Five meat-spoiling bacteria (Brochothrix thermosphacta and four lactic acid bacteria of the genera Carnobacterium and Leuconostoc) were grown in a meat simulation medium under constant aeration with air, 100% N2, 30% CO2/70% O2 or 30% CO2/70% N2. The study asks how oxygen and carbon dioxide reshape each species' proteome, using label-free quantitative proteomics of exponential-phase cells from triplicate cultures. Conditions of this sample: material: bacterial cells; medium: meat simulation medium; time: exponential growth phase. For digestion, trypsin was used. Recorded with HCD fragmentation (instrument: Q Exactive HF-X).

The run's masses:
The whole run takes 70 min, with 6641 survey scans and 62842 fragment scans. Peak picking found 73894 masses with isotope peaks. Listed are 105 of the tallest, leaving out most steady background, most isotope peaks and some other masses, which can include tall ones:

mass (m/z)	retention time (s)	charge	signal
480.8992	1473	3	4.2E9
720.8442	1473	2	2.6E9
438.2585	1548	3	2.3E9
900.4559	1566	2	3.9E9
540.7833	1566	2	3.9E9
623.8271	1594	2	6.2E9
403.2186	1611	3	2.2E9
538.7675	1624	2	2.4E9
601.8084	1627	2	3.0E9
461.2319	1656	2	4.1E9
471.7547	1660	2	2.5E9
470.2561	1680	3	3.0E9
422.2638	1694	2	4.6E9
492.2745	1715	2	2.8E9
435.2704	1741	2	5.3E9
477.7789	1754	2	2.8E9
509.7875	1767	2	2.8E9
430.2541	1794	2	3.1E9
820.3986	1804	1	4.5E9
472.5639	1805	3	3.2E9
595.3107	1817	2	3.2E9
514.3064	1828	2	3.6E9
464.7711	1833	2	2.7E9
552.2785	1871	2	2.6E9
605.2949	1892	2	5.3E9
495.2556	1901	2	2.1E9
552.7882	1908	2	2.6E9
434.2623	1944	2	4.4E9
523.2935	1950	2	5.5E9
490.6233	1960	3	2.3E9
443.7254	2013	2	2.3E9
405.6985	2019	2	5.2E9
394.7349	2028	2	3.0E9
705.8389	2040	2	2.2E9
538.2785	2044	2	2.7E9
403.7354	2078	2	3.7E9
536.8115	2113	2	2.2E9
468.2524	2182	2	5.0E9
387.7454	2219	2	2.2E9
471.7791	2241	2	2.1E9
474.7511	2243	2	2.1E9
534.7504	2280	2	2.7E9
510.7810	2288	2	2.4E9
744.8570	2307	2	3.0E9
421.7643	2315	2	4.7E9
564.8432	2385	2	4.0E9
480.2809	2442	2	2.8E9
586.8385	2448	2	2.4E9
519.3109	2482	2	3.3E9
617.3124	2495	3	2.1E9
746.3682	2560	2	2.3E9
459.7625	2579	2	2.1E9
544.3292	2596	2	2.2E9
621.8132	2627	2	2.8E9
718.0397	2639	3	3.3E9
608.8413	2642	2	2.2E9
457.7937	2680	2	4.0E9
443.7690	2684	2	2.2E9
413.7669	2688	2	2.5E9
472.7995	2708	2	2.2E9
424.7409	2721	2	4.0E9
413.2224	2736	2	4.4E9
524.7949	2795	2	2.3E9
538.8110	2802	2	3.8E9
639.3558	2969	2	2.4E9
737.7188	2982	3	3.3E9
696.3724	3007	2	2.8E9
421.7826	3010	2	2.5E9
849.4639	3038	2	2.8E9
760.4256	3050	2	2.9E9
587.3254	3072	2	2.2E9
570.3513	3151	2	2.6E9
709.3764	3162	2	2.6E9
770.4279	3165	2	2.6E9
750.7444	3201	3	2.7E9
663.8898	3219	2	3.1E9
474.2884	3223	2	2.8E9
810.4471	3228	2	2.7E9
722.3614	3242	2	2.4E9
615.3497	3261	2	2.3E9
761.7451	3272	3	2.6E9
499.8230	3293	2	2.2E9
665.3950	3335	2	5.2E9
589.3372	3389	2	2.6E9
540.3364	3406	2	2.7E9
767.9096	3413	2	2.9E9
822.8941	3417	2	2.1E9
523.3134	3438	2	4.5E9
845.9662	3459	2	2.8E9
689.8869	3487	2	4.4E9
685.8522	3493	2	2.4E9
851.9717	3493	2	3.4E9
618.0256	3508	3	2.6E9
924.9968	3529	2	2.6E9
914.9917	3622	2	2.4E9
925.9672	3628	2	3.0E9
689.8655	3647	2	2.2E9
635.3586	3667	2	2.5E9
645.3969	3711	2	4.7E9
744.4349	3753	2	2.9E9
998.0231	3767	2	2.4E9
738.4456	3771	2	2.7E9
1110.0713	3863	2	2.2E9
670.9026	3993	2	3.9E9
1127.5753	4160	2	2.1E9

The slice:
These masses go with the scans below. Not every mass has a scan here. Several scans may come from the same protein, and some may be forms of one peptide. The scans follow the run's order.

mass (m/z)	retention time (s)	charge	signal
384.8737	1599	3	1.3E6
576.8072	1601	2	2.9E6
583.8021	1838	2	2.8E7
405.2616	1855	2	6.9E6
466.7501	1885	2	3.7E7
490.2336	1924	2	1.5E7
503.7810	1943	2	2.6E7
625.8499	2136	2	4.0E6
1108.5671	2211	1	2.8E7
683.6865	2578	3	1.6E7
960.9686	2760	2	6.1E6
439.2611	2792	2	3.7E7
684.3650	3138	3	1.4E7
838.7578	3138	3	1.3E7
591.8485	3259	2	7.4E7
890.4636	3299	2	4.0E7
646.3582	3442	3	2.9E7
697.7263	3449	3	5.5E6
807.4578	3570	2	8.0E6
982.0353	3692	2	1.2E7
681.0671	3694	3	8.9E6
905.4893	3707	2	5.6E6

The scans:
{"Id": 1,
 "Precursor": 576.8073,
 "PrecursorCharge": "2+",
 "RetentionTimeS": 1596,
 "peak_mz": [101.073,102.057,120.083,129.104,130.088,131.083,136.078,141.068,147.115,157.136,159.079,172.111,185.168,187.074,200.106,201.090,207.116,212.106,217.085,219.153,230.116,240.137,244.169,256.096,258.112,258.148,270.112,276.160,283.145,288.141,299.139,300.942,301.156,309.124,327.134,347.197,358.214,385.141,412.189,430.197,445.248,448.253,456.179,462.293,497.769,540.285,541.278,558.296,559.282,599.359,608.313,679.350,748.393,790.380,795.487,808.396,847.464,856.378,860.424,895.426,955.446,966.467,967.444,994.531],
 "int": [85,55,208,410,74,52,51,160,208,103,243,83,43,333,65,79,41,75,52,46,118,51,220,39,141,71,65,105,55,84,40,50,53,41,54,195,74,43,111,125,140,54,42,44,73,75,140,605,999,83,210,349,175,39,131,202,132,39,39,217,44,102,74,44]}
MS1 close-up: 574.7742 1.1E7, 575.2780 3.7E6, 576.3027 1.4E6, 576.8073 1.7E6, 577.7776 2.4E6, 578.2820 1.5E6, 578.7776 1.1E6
Shortlist:
#1 ASFVDEQTKK	99%
Peak labels:
101.07,Imm-Q
102.06,Imm-E
120.08,Imm-F
129.10,y1-H2O
130.09,y1-NH3
131.08,a2
141.07,b2-H2O
147.12,y1
159.08,b2
288.14,b3-H2O
497.77,y8^2+
748.39,y6
847.46,y7
994.53,y8

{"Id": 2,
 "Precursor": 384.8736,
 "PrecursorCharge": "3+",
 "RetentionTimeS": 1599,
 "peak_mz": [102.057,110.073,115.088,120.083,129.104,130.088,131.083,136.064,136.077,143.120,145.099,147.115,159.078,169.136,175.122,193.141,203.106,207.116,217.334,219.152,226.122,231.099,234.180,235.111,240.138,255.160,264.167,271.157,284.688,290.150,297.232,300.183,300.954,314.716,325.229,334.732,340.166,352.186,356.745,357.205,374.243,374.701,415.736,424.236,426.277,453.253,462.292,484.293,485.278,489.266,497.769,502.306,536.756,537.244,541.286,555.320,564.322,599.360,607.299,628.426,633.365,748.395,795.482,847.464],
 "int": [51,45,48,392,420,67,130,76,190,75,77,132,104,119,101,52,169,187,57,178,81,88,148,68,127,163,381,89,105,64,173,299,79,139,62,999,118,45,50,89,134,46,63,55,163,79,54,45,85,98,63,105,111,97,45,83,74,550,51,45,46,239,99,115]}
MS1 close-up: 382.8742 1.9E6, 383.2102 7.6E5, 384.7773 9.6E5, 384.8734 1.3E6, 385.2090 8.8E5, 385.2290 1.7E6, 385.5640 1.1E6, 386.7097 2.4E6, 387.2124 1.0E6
The same neutral mass as scan 1, in a different charge state and at about the same time. Shared peaks include scan 1's b2, y1, y6, y7 and y8^2+.
Shortlist:
#1 ASFVDEQTKK	99%
Peak labels:
102.06,Imm-E
120.08,Imm-F
129.10,y1-H2O
130.09,y1-NH3
131.08,a2
147.12,y1
159.08,b2
374.70,y6^2+
424.24,y7^2+
497.77,y8^2+
541.29,y9^2+
633.37,y5
748.40,y6
847.46,y7
Another precursor seems to contribute: TEKPVPQNLK [z=3] - b2 231.10, y3 374.24, y4 502.31, b5 555.32, y5 599.36, y7 795.48

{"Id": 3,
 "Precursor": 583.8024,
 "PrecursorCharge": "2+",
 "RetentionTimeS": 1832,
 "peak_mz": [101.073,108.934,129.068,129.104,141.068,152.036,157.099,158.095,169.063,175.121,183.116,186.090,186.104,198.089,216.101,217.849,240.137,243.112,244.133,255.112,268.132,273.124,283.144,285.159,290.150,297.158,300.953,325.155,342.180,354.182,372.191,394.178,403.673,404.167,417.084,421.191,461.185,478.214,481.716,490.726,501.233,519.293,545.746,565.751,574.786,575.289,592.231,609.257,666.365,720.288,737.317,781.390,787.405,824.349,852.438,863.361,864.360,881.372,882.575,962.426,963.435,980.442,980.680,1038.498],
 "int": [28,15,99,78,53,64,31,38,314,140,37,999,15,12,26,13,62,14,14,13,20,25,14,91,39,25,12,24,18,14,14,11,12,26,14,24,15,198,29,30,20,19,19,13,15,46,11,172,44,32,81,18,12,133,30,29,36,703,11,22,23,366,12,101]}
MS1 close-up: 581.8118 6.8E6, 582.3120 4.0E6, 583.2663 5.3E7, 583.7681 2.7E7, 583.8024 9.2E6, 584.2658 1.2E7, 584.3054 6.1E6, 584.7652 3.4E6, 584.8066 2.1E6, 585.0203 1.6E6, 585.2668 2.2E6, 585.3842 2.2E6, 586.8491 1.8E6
Shortlist:
#1 KGEADFGVTSR	90%
Peak labels:
158.10,y1-NH3
175.12,y1
297.16,b3-H2O
501.23,b5
519.29,y5
574.79,precursor-H2O^2+
575.29,precursor-NH3^2+
666.37,y6
781.39,y7
852.44,y8
1038.50,y10

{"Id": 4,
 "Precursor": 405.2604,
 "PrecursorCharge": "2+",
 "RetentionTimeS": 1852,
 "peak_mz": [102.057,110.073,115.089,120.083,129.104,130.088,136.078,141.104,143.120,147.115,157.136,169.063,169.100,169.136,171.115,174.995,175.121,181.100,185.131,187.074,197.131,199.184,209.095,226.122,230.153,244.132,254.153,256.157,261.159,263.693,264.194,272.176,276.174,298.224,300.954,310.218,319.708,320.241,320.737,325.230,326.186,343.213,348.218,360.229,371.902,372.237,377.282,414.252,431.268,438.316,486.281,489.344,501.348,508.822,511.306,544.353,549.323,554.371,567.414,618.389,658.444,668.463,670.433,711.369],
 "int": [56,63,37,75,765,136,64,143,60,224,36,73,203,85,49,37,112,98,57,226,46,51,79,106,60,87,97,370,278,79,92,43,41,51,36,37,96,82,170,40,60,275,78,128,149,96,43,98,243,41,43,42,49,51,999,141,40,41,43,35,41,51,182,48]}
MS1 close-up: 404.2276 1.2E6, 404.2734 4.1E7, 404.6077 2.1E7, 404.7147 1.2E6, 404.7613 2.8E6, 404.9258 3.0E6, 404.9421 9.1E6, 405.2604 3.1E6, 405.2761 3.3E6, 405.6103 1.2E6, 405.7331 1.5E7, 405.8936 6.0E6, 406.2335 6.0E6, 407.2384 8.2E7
Shortlist:
#1 IGHGIALK as its M+1 isotope	85%
Peak labels:
110.07,Imm-H
129.10,y1-H2O
130.09,y1-NH3
143.12,a2
147.12,y1
171.12,b2
319.71,y6^2+
348.22,y7^2+
501.35,y5
549.32,b6

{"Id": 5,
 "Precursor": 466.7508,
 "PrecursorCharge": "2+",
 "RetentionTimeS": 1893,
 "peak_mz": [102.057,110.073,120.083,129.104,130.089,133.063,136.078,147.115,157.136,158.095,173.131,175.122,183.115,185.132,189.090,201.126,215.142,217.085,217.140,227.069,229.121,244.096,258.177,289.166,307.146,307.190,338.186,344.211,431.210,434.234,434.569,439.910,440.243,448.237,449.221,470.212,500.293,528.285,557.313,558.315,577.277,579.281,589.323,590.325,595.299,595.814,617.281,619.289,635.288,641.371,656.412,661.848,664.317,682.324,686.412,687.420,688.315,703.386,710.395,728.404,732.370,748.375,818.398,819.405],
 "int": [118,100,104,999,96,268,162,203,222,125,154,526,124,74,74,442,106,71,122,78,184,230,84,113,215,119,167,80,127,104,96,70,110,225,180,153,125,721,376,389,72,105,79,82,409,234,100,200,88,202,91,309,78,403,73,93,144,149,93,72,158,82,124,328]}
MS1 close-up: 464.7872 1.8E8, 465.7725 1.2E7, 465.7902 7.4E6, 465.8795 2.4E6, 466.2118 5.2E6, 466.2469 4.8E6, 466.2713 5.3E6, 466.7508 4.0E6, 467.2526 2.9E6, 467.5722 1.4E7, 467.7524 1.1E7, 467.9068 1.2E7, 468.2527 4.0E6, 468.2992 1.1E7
Shortlist:
#1 ISLNTDNR	85%
Peak labels:
158.10,y1-NH3
173.13,a2
175.12,y1
183.12,b2-H2O
201.13,b2
289.17,y2
619.29,y5
732.37,y6
819.41,y7

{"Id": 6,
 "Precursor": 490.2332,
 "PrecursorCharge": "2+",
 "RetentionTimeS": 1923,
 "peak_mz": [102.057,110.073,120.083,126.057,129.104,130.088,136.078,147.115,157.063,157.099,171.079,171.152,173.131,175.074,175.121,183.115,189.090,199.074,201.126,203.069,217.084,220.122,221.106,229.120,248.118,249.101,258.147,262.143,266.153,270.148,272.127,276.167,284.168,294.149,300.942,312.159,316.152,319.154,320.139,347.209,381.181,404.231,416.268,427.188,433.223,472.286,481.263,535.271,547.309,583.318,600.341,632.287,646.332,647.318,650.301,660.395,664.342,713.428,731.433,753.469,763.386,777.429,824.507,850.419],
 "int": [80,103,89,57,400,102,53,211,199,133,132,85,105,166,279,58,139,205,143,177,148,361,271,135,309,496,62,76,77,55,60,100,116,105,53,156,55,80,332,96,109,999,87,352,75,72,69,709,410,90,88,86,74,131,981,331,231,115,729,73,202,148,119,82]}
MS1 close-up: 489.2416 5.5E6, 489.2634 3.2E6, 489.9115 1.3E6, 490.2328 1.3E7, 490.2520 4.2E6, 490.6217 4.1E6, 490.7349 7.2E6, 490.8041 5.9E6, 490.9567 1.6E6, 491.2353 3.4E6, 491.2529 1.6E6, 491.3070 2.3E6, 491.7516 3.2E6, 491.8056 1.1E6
Shortlist:
#1 ESIDMGATR	90%
Peak labels:
102.06,a1
175.12,y1
189.09,a2
199.07,b2-H2O
217.08,b2
276.17,y2
312.16,b3-H2O
316.15,int(SID)
347.21,y3
404.23,y4
427.19,b4-H2O
535.27,y5
632.29,y6-H2O
650.30,y6
763.39,y7
850.42,y8

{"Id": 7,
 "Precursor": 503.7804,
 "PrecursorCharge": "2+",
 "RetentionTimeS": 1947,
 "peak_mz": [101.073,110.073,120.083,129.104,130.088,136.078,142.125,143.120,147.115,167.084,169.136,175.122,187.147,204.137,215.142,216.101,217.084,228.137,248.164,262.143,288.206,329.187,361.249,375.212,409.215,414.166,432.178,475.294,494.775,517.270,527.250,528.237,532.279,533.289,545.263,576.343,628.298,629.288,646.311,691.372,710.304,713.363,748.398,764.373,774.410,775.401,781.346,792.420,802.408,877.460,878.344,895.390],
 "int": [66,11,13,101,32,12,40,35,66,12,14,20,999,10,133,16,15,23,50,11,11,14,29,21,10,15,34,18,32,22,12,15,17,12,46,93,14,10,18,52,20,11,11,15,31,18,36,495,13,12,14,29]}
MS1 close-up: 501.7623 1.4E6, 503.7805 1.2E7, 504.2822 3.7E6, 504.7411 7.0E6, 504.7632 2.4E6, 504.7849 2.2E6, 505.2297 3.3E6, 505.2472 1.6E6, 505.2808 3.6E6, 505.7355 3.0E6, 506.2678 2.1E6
Shortlist:
#1 TITDTNLTK	99%
Peak labels:
129.10,y1-H2O
130.09,y1-NH3
147.12,y1
187.15,a2
215.14,b2
216.10,int(TN)
217.08,int(TD)
248.16,y2
329.19,int(TNL)
361.25,y3
432.18,int(TDTN)
475.29,y4
494.78,precursor-H2O^2+
576.34,y5
628.30,b6-H2O
629.29,b6-NH3
646.31,b6
691.37,y6
774.41,y7-H2O
775.40,y7-NH3
792.42,y7
Another precursor seems to contribute: INAGEDFDK [z=2] - b2 228.14, y2 262.14, y3 409.22, y6 710.30, y7 781.35, y8 895.39

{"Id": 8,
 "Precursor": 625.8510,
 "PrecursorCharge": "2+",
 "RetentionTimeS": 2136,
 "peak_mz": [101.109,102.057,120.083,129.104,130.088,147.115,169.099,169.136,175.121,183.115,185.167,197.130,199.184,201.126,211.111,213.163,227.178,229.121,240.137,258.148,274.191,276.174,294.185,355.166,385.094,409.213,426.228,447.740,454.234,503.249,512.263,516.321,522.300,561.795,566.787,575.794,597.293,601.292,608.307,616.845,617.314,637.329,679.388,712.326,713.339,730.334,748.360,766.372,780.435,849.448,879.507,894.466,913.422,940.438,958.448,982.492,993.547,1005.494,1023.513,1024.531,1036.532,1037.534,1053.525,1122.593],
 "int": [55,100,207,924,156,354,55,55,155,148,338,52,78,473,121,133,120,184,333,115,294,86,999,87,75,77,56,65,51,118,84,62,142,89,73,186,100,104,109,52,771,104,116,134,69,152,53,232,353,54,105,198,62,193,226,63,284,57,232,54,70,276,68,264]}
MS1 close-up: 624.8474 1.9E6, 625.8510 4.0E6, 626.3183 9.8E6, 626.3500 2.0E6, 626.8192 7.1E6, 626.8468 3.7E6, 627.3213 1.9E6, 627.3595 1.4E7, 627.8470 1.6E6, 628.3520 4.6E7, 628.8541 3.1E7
Shortlist:
#1 KENVTYIEVR	99%
Peak labels:
101.11,a1
102.06,Imm-E
175.12,y1
240.14,b2-H2O
258.15,b2
274.19,y2
355.17,b3-NH3
454.23,b4-NH3
516.32,y4
561.80,y9^2+
616.85,precursor-H2O^2+
679.39,y5
780.44,y6
879.51,y7
993.55,y8
1122.59,y9
Another precursor seems to contribute: EVEKEDLDFK [z=2] - y1 147.12, b2 229.12, y2 294.19, y3 409.21, y4 522.30, y5 637.33, b6 730.33, y6 766.37, y7 894.47, b8 958.45, y8 1023.51

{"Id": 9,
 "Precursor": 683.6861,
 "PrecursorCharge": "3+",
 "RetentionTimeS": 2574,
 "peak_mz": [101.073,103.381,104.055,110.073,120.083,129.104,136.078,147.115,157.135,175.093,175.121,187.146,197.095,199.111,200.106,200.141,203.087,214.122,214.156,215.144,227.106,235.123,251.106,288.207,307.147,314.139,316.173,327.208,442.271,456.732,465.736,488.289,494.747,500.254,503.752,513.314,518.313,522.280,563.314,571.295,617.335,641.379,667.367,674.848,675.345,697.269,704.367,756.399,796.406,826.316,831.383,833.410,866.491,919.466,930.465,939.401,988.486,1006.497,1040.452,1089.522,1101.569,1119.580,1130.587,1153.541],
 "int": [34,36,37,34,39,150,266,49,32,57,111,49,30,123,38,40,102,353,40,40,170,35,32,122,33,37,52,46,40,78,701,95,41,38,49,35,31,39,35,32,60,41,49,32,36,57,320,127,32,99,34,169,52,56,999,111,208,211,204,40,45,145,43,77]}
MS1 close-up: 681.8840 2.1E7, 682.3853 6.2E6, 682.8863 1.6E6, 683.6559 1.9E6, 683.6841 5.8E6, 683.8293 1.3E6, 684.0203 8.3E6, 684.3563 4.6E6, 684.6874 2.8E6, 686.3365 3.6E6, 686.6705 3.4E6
Shortlist:
#1 KIAEAQDYSLPESEAELR	99%
Peak labels:
101.07,Imm-Q
136.08,Imm-Y
175.12,y1
199.11,int(PE-CO)
200.11,int(AQ)
227.11,int(PE)
251.11,int(YS)
288.21,y2
314.14,int(PES)
442.27,b4
456.73,y8-H2O^2+
465.74,y8^2+
488.29,y4
494.75,b9-H2O^2+
503.75,b9^2+
513.31,b5
522.28,y9^2+
617.34,y5
704.37,y6
756.40,b7
833.41,y7
919.47,b8
930.47,y8
988.49,b9-H2O
1006.50,b9
1101.57,b10-H2O
1119.58,b10
1130.59,y10

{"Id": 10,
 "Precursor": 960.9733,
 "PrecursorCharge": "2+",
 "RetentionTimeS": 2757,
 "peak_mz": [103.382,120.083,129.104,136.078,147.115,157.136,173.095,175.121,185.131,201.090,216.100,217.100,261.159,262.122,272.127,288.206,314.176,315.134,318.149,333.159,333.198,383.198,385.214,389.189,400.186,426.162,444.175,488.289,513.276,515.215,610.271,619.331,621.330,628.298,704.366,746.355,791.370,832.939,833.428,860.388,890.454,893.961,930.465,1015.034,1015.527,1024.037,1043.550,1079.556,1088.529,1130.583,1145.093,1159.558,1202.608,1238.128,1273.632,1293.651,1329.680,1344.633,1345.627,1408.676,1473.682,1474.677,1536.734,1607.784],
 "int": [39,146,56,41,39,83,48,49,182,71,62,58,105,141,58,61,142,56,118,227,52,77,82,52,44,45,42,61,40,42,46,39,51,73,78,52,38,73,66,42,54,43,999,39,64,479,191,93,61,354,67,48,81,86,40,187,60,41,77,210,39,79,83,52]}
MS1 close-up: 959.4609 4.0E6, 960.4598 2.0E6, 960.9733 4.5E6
Relative to scan 9, the neutral mass is about 128.10 Da lighter. Shared peaks include that scan's y1, y2, y4, y6, y8 and y10. Shifted by that mass: scan 9's b4 to 314.18 (b3 here), b5 to 385.21 (b4 here), b7 to 628.30 (b6 here), b8 to 791.37 (b7 here).
Shortlist:
#1 IAEAQDYSLPESEAELR	99%
Peak labels:
136.08,Imm-Y
157.14,a2
173.10,int(AE-CO)
175.12,y1
185.13,b2
201.09,int(AE)
272.13,int(AEA)
288.21,y2
314.18,b3
315.13,int(AQD)
385.21,b4
400.19,int(AEAQ)
444.18,int(EAQD)
488.29,y4
513.28,b5
628.30,b6
704.37,y6
791.37,b7
860.39,b8-H2O
930.47,y8
1043.55,y9
1130.58,y10
1293.65,y11
1408.68,y12
1536.73,y13
1607.78,y14

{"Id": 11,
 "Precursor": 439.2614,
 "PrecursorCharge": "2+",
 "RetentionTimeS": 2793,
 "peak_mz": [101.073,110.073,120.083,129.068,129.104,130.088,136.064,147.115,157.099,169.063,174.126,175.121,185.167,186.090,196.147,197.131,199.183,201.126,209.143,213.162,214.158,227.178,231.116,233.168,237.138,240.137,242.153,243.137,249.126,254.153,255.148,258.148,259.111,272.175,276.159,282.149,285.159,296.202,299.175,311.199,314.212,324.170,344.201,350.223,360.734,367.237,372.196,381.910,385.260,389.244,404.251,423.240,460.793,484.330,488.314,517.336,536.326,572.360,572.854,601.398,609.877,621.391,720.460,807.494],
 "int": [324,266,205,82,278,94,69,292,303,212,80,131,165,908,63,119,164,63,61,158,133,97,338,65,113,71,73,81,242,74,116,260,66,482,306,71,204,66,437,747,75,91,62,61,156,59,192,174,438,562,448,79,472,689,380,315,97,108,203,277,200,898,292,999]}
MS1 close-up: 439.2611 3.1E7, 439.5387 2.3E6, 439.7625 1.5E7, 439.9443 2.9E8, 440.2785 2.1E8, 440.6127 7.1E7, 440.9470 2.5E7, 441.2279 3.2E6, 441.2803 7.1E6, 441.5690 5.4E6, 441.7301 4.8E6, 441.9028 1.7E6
Shortlist:
#1 EFLVIEK	99%
Peak labels:
120.08,Imm-F
129.10,y1-H2O
130.09,y1-NH3
147.12,y1
249.13,a2
258.15,y2-H2O
259.11,b2-H2O
276.16,y2
372.20,b3-H2O
389.24,y3
488.31,y4
601.40,y5

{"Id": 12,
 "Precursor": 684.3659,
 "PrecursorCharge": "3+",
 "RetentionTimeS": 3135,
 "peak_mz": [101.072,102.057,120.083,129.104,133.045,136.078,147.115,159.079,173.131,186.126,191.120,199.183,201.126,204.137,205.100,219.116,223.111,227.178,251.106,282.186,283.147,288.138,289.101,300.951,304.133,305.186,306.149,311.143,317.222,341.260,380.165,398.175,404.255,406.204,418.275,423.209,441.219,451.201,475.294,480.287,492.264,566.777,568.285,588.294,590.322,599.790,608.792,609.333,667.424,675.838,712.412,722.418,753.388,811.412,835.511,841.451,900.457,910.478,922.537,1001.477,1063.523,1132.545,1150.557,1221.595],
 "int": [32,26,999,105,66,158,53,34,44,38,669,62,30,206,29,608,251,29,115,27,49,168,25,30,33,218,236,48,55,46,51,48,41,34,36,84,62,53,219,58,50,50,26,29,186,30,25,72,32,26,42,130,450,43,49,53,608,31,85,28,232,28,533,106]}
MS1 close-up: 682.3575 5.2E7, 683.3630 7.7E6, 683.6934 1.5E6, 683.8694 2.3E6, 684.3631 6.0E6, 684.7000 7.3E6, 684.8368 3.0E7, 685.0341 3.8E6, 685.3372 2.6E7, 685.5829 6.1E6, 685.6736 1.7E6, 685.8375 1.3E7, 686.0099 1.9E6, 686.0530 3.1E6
Shortlist:
#1 KLVQAGDEC[+57.0215]QSLLEYIGK	90%
Peak labels:
101.07,Imm-Q
102.06,Imm-E
129.10,y1-H2O
133.05,Imm-C(cam)
136.08,Imm-Y
147.12,y1
186.13,y2-H2O
204.14,y2
317.22,y3
341.26,b3
480.29,y4
599.79,b11-H2O^2+
608.79,b11^2+
609.33,y5
712.41,b7
722.42,y6
835.51,y7
841.45,b8
922.54,y8
1001.48,b9

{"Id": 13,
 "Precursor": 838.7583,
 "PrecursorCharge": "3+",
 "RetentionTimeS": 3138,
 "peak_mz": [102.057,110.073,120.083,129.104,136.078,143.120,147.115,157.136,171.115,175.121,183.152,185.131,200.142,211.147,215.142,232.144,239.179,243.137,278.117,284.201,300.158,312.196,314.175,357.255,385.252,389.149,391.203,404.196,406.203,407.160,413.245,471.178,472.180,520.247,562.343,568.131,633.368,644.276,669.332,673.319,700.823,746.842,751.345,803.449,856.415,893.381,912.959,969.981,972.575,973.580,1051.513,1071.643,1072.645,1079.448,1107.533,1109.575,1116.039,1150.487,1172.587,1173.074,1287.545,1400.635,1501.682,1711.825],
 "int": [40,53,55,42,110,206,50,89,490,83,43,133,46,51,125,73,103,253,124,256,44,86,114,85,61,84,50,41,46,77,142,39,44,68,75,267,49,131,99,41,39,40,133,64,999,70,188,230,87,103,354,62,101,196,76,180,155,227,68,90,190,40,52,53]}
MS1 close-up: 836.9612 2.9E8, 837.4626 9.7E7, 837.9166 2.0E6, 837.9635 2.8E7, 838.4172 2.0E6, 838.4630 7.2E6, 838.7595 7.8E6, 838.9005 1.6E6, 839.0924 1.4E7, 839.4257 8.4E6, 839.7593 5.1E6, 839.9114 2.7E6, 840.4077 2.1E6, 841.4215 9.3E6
Shortlist:
#1 VALEYNLPITLHAGEC[+57.0215]GC[+57.0215]AGNVR	99%
Peak labels:
102.06,Imm-E
110.07,Imm-H
136.08,Imm-Y
143.12,a2
157.14,int(AL-CO)
171.12,b2
175.12,y1
183.15,int(LP-CO)
185.13,int(AL)
211.15,int(LP)
215.14,int(IT)
243.14,int(LE)
278.12,int(YN)
284.20,b3
312.20,int(PIT)
314.18,int(ALE)
385.25,a4
389.15,int(EYN-H2O)
391.20,int(YNL)
406.20,int(LEY)
407.16,int(EYN)
413.25,b4
520.25,int(LEYN)
562.34,int(PITLH)
644.28,y12^2+
700.82,y13^2+
751.35,y14^2+
856.42,y16^2+
893.38,y8
912.96,y17^2+
969.98,y18^2+
1051.51,y19^2+
1079.45,y10
1116.04,y20^2+
1150.49,y11
1172.59,y21^2+
1287.55,y12
1400.64,y13
1501.68,y14
1711.83,y16

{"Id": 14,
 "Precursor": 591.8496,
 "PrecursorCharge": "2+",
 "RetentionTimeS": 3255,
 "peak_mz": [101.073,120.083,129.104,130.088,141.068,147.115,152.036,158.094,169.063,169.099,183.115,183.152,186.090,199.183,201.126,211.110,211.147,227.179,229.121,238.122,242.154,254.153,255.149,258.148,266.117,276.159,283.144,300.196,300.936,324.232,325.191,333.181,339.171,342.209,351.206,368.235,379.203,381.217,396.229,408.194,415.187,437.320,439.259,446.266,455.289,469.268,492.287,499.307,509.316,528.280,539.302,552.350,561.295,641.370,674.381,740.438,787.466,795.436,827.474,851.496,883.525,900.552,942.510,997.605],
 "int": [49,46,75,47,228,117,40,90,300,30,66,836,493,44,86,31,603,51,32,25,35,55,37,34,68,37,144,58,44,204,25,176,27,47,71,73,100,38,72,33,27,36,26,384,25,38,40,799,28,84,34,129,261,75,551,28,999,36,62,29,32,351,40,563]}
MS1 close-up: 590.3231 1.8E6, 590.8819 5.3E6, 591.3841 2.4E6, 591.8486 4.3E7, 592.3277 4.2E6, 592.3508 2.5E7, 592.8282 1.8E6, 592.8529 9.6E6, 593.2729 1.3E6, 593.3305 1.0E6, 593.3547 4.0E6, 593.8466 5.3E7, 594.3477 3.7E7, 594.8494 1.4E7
Shortlist:
#1 ANPLLLDLGEK	99%
Peak labels:
129.10,y1-H2O
130.09,y1-NH3
147.12,y1
158.09,a2
169.06,b2-NH3
183.15,int(PL-CO)
186.09,b2
199.18,int(LL-CO)
201.13,int(LD-CO)
211.15,int(PL)
227.18,int(LL)
229.12,int(LD)
255.15,a3
258.15,y2-H2O
266.12,b3-NH3
276.16,y2
283.14,b3
324.23,int(PLL)
325.19,int(NPL)
333.18,y3
342.21,int(LLD)
368.24,a4
379.20,b4-NH3
396.23,b4
415.19,int(DLGE)
437.32,int(PLLL)
446.27,y4
455.29,int(LLLD)
492.29,b5-NH3
499.31,y9^2+
509.32,b5
552.35,int(PLLLD)
561.30,y5
674.38,y6
787.47,y7
883.53,y8-NH3
900.55,y8
997.61,y9

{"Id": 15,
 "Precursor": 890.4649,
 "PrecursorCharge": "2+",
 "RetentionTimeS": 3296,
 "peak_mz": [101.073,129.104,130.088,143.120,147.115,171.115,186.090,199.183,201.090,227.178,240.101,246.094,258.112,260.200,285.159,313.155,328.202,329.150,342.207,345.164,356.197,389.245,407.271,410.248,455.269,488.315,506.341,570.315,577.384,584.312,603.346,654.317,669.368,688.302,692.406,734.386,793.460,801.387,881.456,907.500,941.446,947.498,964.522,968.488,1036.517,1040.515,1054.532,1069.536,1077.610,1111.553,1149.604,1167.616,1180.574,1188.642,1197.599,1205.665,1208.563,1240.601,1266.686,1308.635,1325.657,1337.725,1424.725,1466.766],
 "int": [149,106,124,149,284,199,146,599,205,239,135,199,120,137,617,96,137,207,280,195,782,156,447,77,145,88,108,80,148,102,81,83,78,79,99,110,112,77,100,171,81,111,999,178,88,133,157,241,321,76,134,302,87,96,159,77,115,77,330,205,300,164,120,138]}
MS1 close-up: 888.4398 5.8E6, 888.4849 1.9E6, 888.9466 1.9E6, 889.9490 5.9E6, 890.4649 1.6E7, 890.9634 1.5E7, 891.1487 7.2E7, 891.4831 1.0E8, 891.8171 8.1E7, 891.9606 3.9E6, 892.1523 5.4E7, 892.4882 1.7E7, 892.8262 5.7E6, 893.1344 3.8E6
Shortlist:
#1 AVNAVQQTSFMDVLEK	98%
Peak labels:
101.07,Imm-Q
129.10,y1-H2O
130.09,y1-NH3
143.12,a2
147.12,y1
171.12,b2
285.16,b3
328.20,a4
356.20,b4
389.25,y3
455.27,b5
488.32,y4
603.35,y5
734.39,y6
881.46,y7
968.49,y8
1069.54,y9
1180.57,y10-NH3
1197.60,y10
1308.64,y11-NH3
1325.66,y11
1424.73,y12
Another precursor seems to contribute: LIDVTNSHSSLVAEQLGNTDAVFIK [z=3] - b2 227.18, y2 260.20, b3 342.21, y3 407.27, y4 506.34, y6 692.41, y7 793.46, y8 907.50, y9 964.52, b10 1054.53, y10 1077.61, b11 1167.62, y11 1205.67, b12 1266.69, b13 1337.73, b14 1466.77

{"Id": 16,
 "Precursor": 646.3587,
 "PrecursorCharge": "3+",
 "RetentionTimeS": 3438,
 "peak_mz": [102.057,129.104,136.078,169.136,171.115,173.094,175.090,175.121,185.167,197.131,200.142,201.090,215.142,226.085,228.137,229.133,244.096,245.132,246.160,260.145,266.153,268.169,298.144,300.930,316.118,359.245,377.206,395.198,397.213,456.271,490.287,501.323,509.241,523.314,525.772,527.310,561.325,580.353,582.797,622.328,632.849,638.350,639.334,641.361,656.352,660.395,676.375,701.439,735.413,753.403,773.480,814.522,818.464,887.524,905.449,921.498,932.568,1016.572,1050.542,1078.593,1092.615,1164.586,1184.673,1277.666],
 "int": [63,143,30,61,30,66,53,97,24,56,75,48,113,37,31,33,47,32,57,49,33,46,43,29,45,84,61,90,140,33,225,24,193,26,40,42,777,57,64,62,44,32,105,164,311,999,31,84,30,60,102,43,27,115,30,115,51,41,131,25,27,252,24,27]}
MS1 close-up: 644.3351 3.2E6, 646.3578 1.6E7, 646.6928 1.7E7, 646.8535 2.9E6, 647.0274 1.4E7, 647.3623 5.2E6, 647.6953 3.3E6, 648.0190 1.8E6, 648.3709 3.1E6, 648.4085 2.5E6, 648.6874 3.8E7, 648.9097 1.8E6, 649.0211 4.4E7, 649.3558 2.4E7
Shortlist:
#1 KMPVAEPPAENIVAMIAR	99%
Peak labels:
102.06,Imm-E
169.14,int(PV-CO)
171.12,int(VA)
173.09,int(AE-CO)
175.12,y1
197.13,int(PV)
200.14,int(NI-CO)
201.09,int(AE)
226.09,int(EN-H2O)
228.14,int(NI)
229.13,y2-NH3
244.10,int(EN)
246.16,y2
260.15,b2
266.15,int(PPA)
268.17,int(PVA)
298.14,int(AEP)
359.25,y3
377.21,b7^2+
395.20,int(AEPP)
397.21,int(PVAE)
456.27,b4
490.29,y4
509.24,int(PPAEN)
525.77,b10^2+
527.31,b5
561.33,y5
582.80,b11^2+
622.33,int(PPAENI)
632.85,y12-NH3^2+
639.33,b12^2+
641.36,y12^2+
656.35,b6
660.40,y6
753.40,b7
773.48,y7
887.52,y8
921.50,b9
1016.57,y9
1050.54,b10
1164.59,b11
1277.67,b12

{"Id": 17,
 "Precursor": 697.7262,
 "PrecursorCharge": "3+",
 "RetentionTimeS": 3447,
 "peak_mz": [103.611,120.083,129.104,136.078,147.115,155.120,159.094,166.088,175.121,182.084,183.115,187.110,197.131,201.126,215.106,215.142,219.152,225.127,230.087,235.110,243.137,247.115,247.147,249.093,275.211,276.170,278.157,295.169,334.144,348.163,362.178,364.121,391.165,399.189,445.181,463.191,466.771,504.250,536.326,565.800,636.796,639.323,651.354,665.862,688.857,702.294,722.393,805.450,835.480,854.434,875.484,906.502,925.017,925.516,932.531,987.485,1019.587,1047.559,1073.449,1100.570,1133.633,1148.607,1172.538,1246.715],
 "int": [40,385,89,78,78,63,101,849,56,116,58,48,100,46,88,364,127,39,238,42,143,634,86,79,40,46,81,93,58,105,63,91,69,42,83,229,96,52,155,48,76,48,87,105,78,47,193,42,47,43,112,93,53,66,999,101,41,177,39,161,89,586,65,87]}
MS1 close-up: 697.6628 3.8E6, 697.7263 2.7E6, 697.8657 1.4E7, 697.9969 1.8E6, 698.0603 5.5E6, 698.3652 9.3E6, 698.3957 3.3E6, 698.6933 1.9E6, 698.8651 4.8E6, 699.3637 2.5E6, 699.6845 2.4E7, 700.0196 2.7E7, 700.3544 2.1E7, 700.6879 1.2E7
Shortlist:
#1 EIVGGFEILNLTNSTDIKK	99%
Peak labels:
120.08,Imm-F
129.10,y1-H2O
147.12,y1
215.14,a2
225.13,b2-H2O
243.14,b2
275.21,y2
805.45,y7
875.48,y16^2+
906.50,y8
925.02,y17^2+
925.52,y17^2+ 13C
1019.59,y9
1133.63,y10
1246.72,y11
Another precursor seems to contribute: VM[+15.9949]TDPIADFLTR [z=2] - y1 175.12, b2 247.12, y2 276.17, b3 348.16, b4 463.19, y4 536.33, y5 651.35, y6 722.39, y7 835.48, y8 932.53, y9 1047.56, y10 1148.61

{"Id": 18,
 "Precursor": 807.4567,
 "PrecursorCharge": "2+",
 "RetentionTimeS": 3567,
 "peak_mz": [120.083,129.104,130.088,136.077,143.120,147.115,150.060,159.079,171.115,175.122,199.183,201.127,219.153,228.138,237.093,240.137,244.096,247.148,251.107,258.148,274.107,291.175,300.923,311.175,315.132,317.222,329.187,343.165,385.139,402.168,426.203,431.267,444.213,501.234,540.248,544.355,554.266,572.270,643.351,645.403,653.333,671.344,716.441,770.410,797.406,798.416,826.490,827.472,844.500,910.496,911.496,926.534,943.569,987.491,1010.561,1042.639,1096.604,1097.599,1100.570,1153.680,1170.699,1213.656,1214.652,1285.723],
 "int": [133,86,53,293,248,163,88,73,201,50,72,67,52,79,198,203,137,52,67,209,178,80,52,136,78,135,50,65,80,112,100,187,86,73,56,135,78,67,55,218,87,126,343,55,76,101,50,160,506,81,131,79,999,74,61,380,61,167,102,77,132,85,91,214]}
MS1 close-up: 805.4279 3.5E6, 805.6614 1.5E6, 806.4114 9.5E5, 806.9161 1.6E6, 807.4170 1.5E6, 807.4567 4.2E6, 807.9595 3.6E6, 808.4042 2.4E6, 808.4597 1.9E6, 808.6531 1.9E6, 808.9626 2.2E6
Shortlist:
#1 GLSADQVVQATLNGLK	99%
Peak labels:
129.10,y1-H2O
130.09,y1-NH3
143.12,a2
147.12,y1
159.08,int(SA)
171.12,b2
201.13,int(LS)
228.14,int(QV)
240.14,b3-H2O
244.10,int(DQ)
258.15,b3
274.11,int(SAD)
311.18,b4-H2O
315.13,int(ADQ)
317.22,y3
329.19,b4
343.17,int(DQV)
402.17,int(SADQ)
426.20,b5-H2O
431.27,y4
444.21,b5
544.36,y5
554.27,b6-H2O
572.27,b6
643.35,a7
645.40,y6
653.33,b7-H2O
671.34,b7
716.44,y7
770.41,b8
826.49,y8-H2O
827.47,y8-NH3
844.50,y8
926.53,y9-NH3
943.57,y9
1042.64,y10
1153.68,y11-NH3
1170.70,y11
1285.72,y12

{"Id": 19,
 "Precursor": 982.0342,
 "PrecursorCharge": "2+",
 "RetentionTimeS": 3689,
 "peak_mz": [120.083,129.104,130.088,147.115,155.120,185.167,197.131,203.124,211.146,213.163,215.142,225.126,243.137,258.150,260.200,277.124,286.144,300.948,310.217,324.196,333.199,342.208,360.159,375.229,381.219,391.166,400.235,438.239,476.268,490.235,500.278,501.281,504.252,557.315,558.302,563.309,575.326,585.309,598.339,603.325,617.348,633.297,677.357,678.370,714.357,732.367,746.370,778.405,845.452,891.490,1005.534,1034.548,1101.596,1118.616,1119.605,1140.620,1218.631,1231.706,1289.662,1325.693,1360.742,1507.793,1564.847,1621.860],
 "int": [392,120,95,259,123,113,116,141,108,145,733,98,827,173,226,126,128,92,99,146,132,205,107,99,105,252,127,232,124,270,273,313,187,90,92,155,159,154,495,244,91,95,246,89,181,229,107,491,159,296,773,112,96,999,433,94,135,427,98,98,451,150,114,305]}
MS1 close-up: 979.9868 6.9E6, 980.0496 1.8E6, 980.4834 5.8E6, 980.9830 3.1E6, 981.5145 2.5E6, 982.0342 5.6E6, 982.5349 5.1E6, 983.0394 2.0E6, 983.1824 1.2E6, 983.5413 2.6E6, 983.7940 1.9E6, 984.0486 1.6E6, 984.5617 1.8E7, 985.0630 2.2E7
Against scan 17, the neutral mass is about 128.10 Da lighter. The peaks in common include scan 17's b2 and y1. Moved by the same mass: scan 17's y7 to 677.36 (y6 here), y8 to 778.41 (y7 here), y9 to 891.49 (y8 here), y10 to 1005.53 (y9 here), y11 to 1118.62 (y10 here).
Shortlist:
#1 EIVGGFEILNLTNSTDIK	99%
Peak labels:
120.08,Imm-F
129.10,y1-H2O
130.09,y1-NH3
147.12,y1
185.17,int(IV-CO)
213.16,int(IV)
215.14,a2
225.13,b2-H2O
243.14,b2
260.20,y2
277.12,int(FE)
324.20,b3-H2O
342.21,b3
375.23,y3
381.22,b4-H2O
391.17,int(GGFE)
438.24,b5-H2O
563.31,y5
575.33,a6
585.31,b6-H2O
603.33,b6
677.36,y6
714.36,b7-H2O
732.37,b7
778.41,y7
845.45,b8
891.49,y8
1005.53,y9
1101.60,y10-NH3
1118.62,y10
1231.71,y11
1360.74,y12
1564.85,y14
1621.86,y15

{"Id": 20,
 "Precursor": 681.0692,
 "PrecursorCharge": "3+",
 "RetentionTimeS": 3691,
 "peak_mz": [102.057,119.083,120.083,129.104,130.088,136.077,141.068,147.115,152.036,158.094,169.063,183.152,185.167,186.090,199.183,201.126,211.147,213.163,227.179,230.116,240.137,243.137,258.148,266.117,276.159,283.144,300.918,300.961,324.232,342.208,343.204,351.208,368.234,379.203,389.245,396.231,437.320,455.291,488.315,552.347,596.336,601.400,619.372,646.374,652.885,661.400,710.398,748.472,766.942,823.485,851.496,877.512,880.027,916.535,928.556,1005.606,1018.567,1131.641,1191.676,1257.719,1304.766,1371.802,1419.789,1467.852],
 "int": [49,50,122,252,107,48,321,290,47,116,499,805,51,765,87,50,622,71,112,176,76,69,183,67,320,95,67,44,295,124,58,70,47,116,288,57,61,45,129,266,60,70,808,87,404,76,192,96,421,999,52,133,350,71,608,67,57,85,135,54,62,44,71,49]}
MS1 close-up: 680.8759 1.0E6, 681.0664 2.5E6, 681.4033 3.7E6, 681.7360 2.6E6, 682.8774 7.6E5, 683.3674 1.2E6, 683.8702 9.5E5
Against scan 14, the neutral mass is about 858.50 Da heavier. Shared peaks include scan 14's b2, b3, b4, y1 and y2. Moved by the same mass, divided by the ion's charge: that scan's y3 to 1191.68 (y10 here), y4 to 1304.77 (y11 here), y5 to 1419.79 (y12 here), y9^2+ to 928.56 (y16^2+ here).
Shortlist:
#1 ANPLLLDLGEKEFLVIEK	99%
Peak labels:
102.06,Imm-E
120.08,Imm-F
129.10,y1-H2O
130.09,y1-NH3
147.12,y1
158.09,a2
169.06,b2-NH3
183.15,int(PL-CO)
185.17,int(LV-CO)
186.09,b2
199.18,int(LL-CO)
211.15,int(PL)
213.16,int(LV)
227.18,int(LL)
243.14,int(IE)
258.15,y2-H2O
266.12,b3-NH3
276.16,y2
283.14,b3
324.23,int(PLL)
342.21,int(LLD)
368.23,a4
379.20,b4-NH3
389.25,y3
396.23,b4
437.32,int(PLLL)
455.29,int(LLLD)
488.32,y4
552.35,int(PLLLD)
596.34,y10^2+
601.40,y5
619.37,y16^3+
652.89,y11^2+
710.40,y12^2+
748.47,y6
766.94,y13^2+
823.49,y14^2+
877.51,y7
880.03,y15^2+
928.56,y16^2+
1005.61,y8
1018.57,b10-H2O
1191.68,y10
1304.77,y11
1419.79,y12

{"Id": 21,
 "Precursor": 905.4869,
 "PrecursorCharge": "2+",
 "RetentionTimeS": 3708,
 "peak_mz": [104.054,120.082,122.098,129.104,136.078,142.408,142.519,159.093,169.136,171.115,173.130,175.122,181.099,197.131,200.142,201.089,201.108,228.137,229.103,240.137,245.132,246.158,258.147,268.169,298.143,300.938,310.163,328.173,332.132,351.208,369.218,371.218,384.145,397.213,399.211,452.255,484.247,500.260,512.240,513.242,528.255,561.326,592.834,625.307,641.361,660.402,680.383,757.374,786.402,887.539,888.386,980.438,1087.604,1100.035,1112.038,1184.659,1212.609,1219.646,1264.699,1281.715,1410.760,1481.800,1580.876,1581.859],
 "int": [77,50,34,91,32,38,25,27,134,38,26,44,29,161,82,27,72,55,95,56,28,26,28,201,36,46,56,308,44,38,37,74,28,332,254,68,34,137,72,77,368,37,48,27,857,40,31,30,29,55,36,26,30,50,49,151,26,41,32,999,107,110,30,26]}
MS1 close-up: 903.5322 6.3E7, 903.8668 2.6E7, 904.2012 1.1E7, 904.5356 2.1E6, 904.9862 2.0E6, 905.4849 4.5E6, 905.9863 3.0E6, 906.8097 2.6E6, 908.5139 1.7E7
Shortlist:
#1 MPVAEPPAENIVAMIAR as its M+1 isotope	99%
Peak labels:
104.05,Imm-M
169.14,int(PV-CO)
171.12,int(VA)
175.12,y1
197.13,int(PV)
200.14,int(NI-CO)
201.09,int(AE)
201.11,a2
228.14,int(NI)
229.10,b2
246.16,y2
268.17,int(PVA)
298.14,int(AEP)
310.16,b3-H2O
328.17,b3
371.22,a4
397.21,int(PVAE)
399.21,b4
500.26,a5
528.26,b5
561.33,y5
592.83,y11^2+
625.31,b6
641.36,y12^2+
660.40,y6
1087.60,y10
1184.66,y11
1264.70,y12-NH3
1281.72,y12
1410.76,y13
1481.80,y14
1580.88,y15

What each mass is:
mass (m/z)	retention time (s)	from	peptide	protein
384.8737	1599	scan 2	ASFVDEQTKK	add
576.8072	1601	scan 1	ASFVDEQTKK	add
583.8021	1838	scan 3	KGEADFGVTSR	add
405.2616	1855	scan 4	IGHGIALK as its M+1 isotope	add
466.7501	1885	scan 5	ISLNTDNR	add
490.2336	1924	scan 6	ESIDMGATR	add
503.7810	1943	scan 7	TITDTNLTK	add
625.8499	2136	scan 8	KENVTYIEVR	add
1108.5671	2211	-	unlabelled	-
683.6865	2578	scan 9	KIAEAQDYSLPESEAELR	add
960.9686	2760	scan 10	IAEAQDYSLPESEAELR	add
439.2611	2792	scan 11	EFLVIEK	DUF1642 domain-containing protein (A0AAW9K192)
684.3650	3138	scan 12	KLVQAGDEC[+57.0215]QSLLEYIGK	add
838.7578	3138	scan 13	VALEYNLPITLHAGEC[+57.0215]GC[+57.0215]AGNVR	add
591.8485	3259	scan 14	ANPLLLDLGEK	DUF1642 domain-containing protein (A0AAW9K192)
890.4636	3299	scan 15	AVNAVQQTSFMDVLEK	DUF1642 domain-containing protein (A0AAW9K192)
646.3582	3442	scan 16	KMPVAEPPAENIVAMIAR	DUF1642 domain-containing protein (A0AAW9K192)
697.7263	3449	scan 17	EIVGGFEILNLTNSTDIKK	DUF1642 domain-containing protein (A0AAW9K192)
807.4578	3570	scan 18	GLSADQVVQATLNGLK	add
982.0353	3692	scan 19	EIVGGFEILNLTNSTDIK	DUF1642 domain-containing protein (A0AAW9K192)
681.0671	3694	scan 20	ANPLLLDLGEKEFLVIEK	DUF1642 domain-containing protein (A0AAW9K192)
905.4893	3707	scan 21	MPVAEPPAENIVAMIAR as its M+1 isotope	DUF1642 domain-containing protein (A0AAW9K192)

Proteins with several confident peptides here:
- Scans 1, 2, 3, 4, 5, 6, 7, 8, 9, 10, 12, 13 and 18: 12 peptides of Adenosine deaminase (add, A0AAW9JYD5). These scans cover residues 30-65, 92-101, 111-137, 189-228, 275-291 and 317-326 of its 340 residues.
- Scans 11, 14, 15, 16, 17, 19, 20 and 21: 8 peptides of DUF1642 domain-containing protein (RAK27_05600, A0AAW9K192). These scans cover residues 12-29, 67-85, 131-146 and 181-198 of its 198 residues.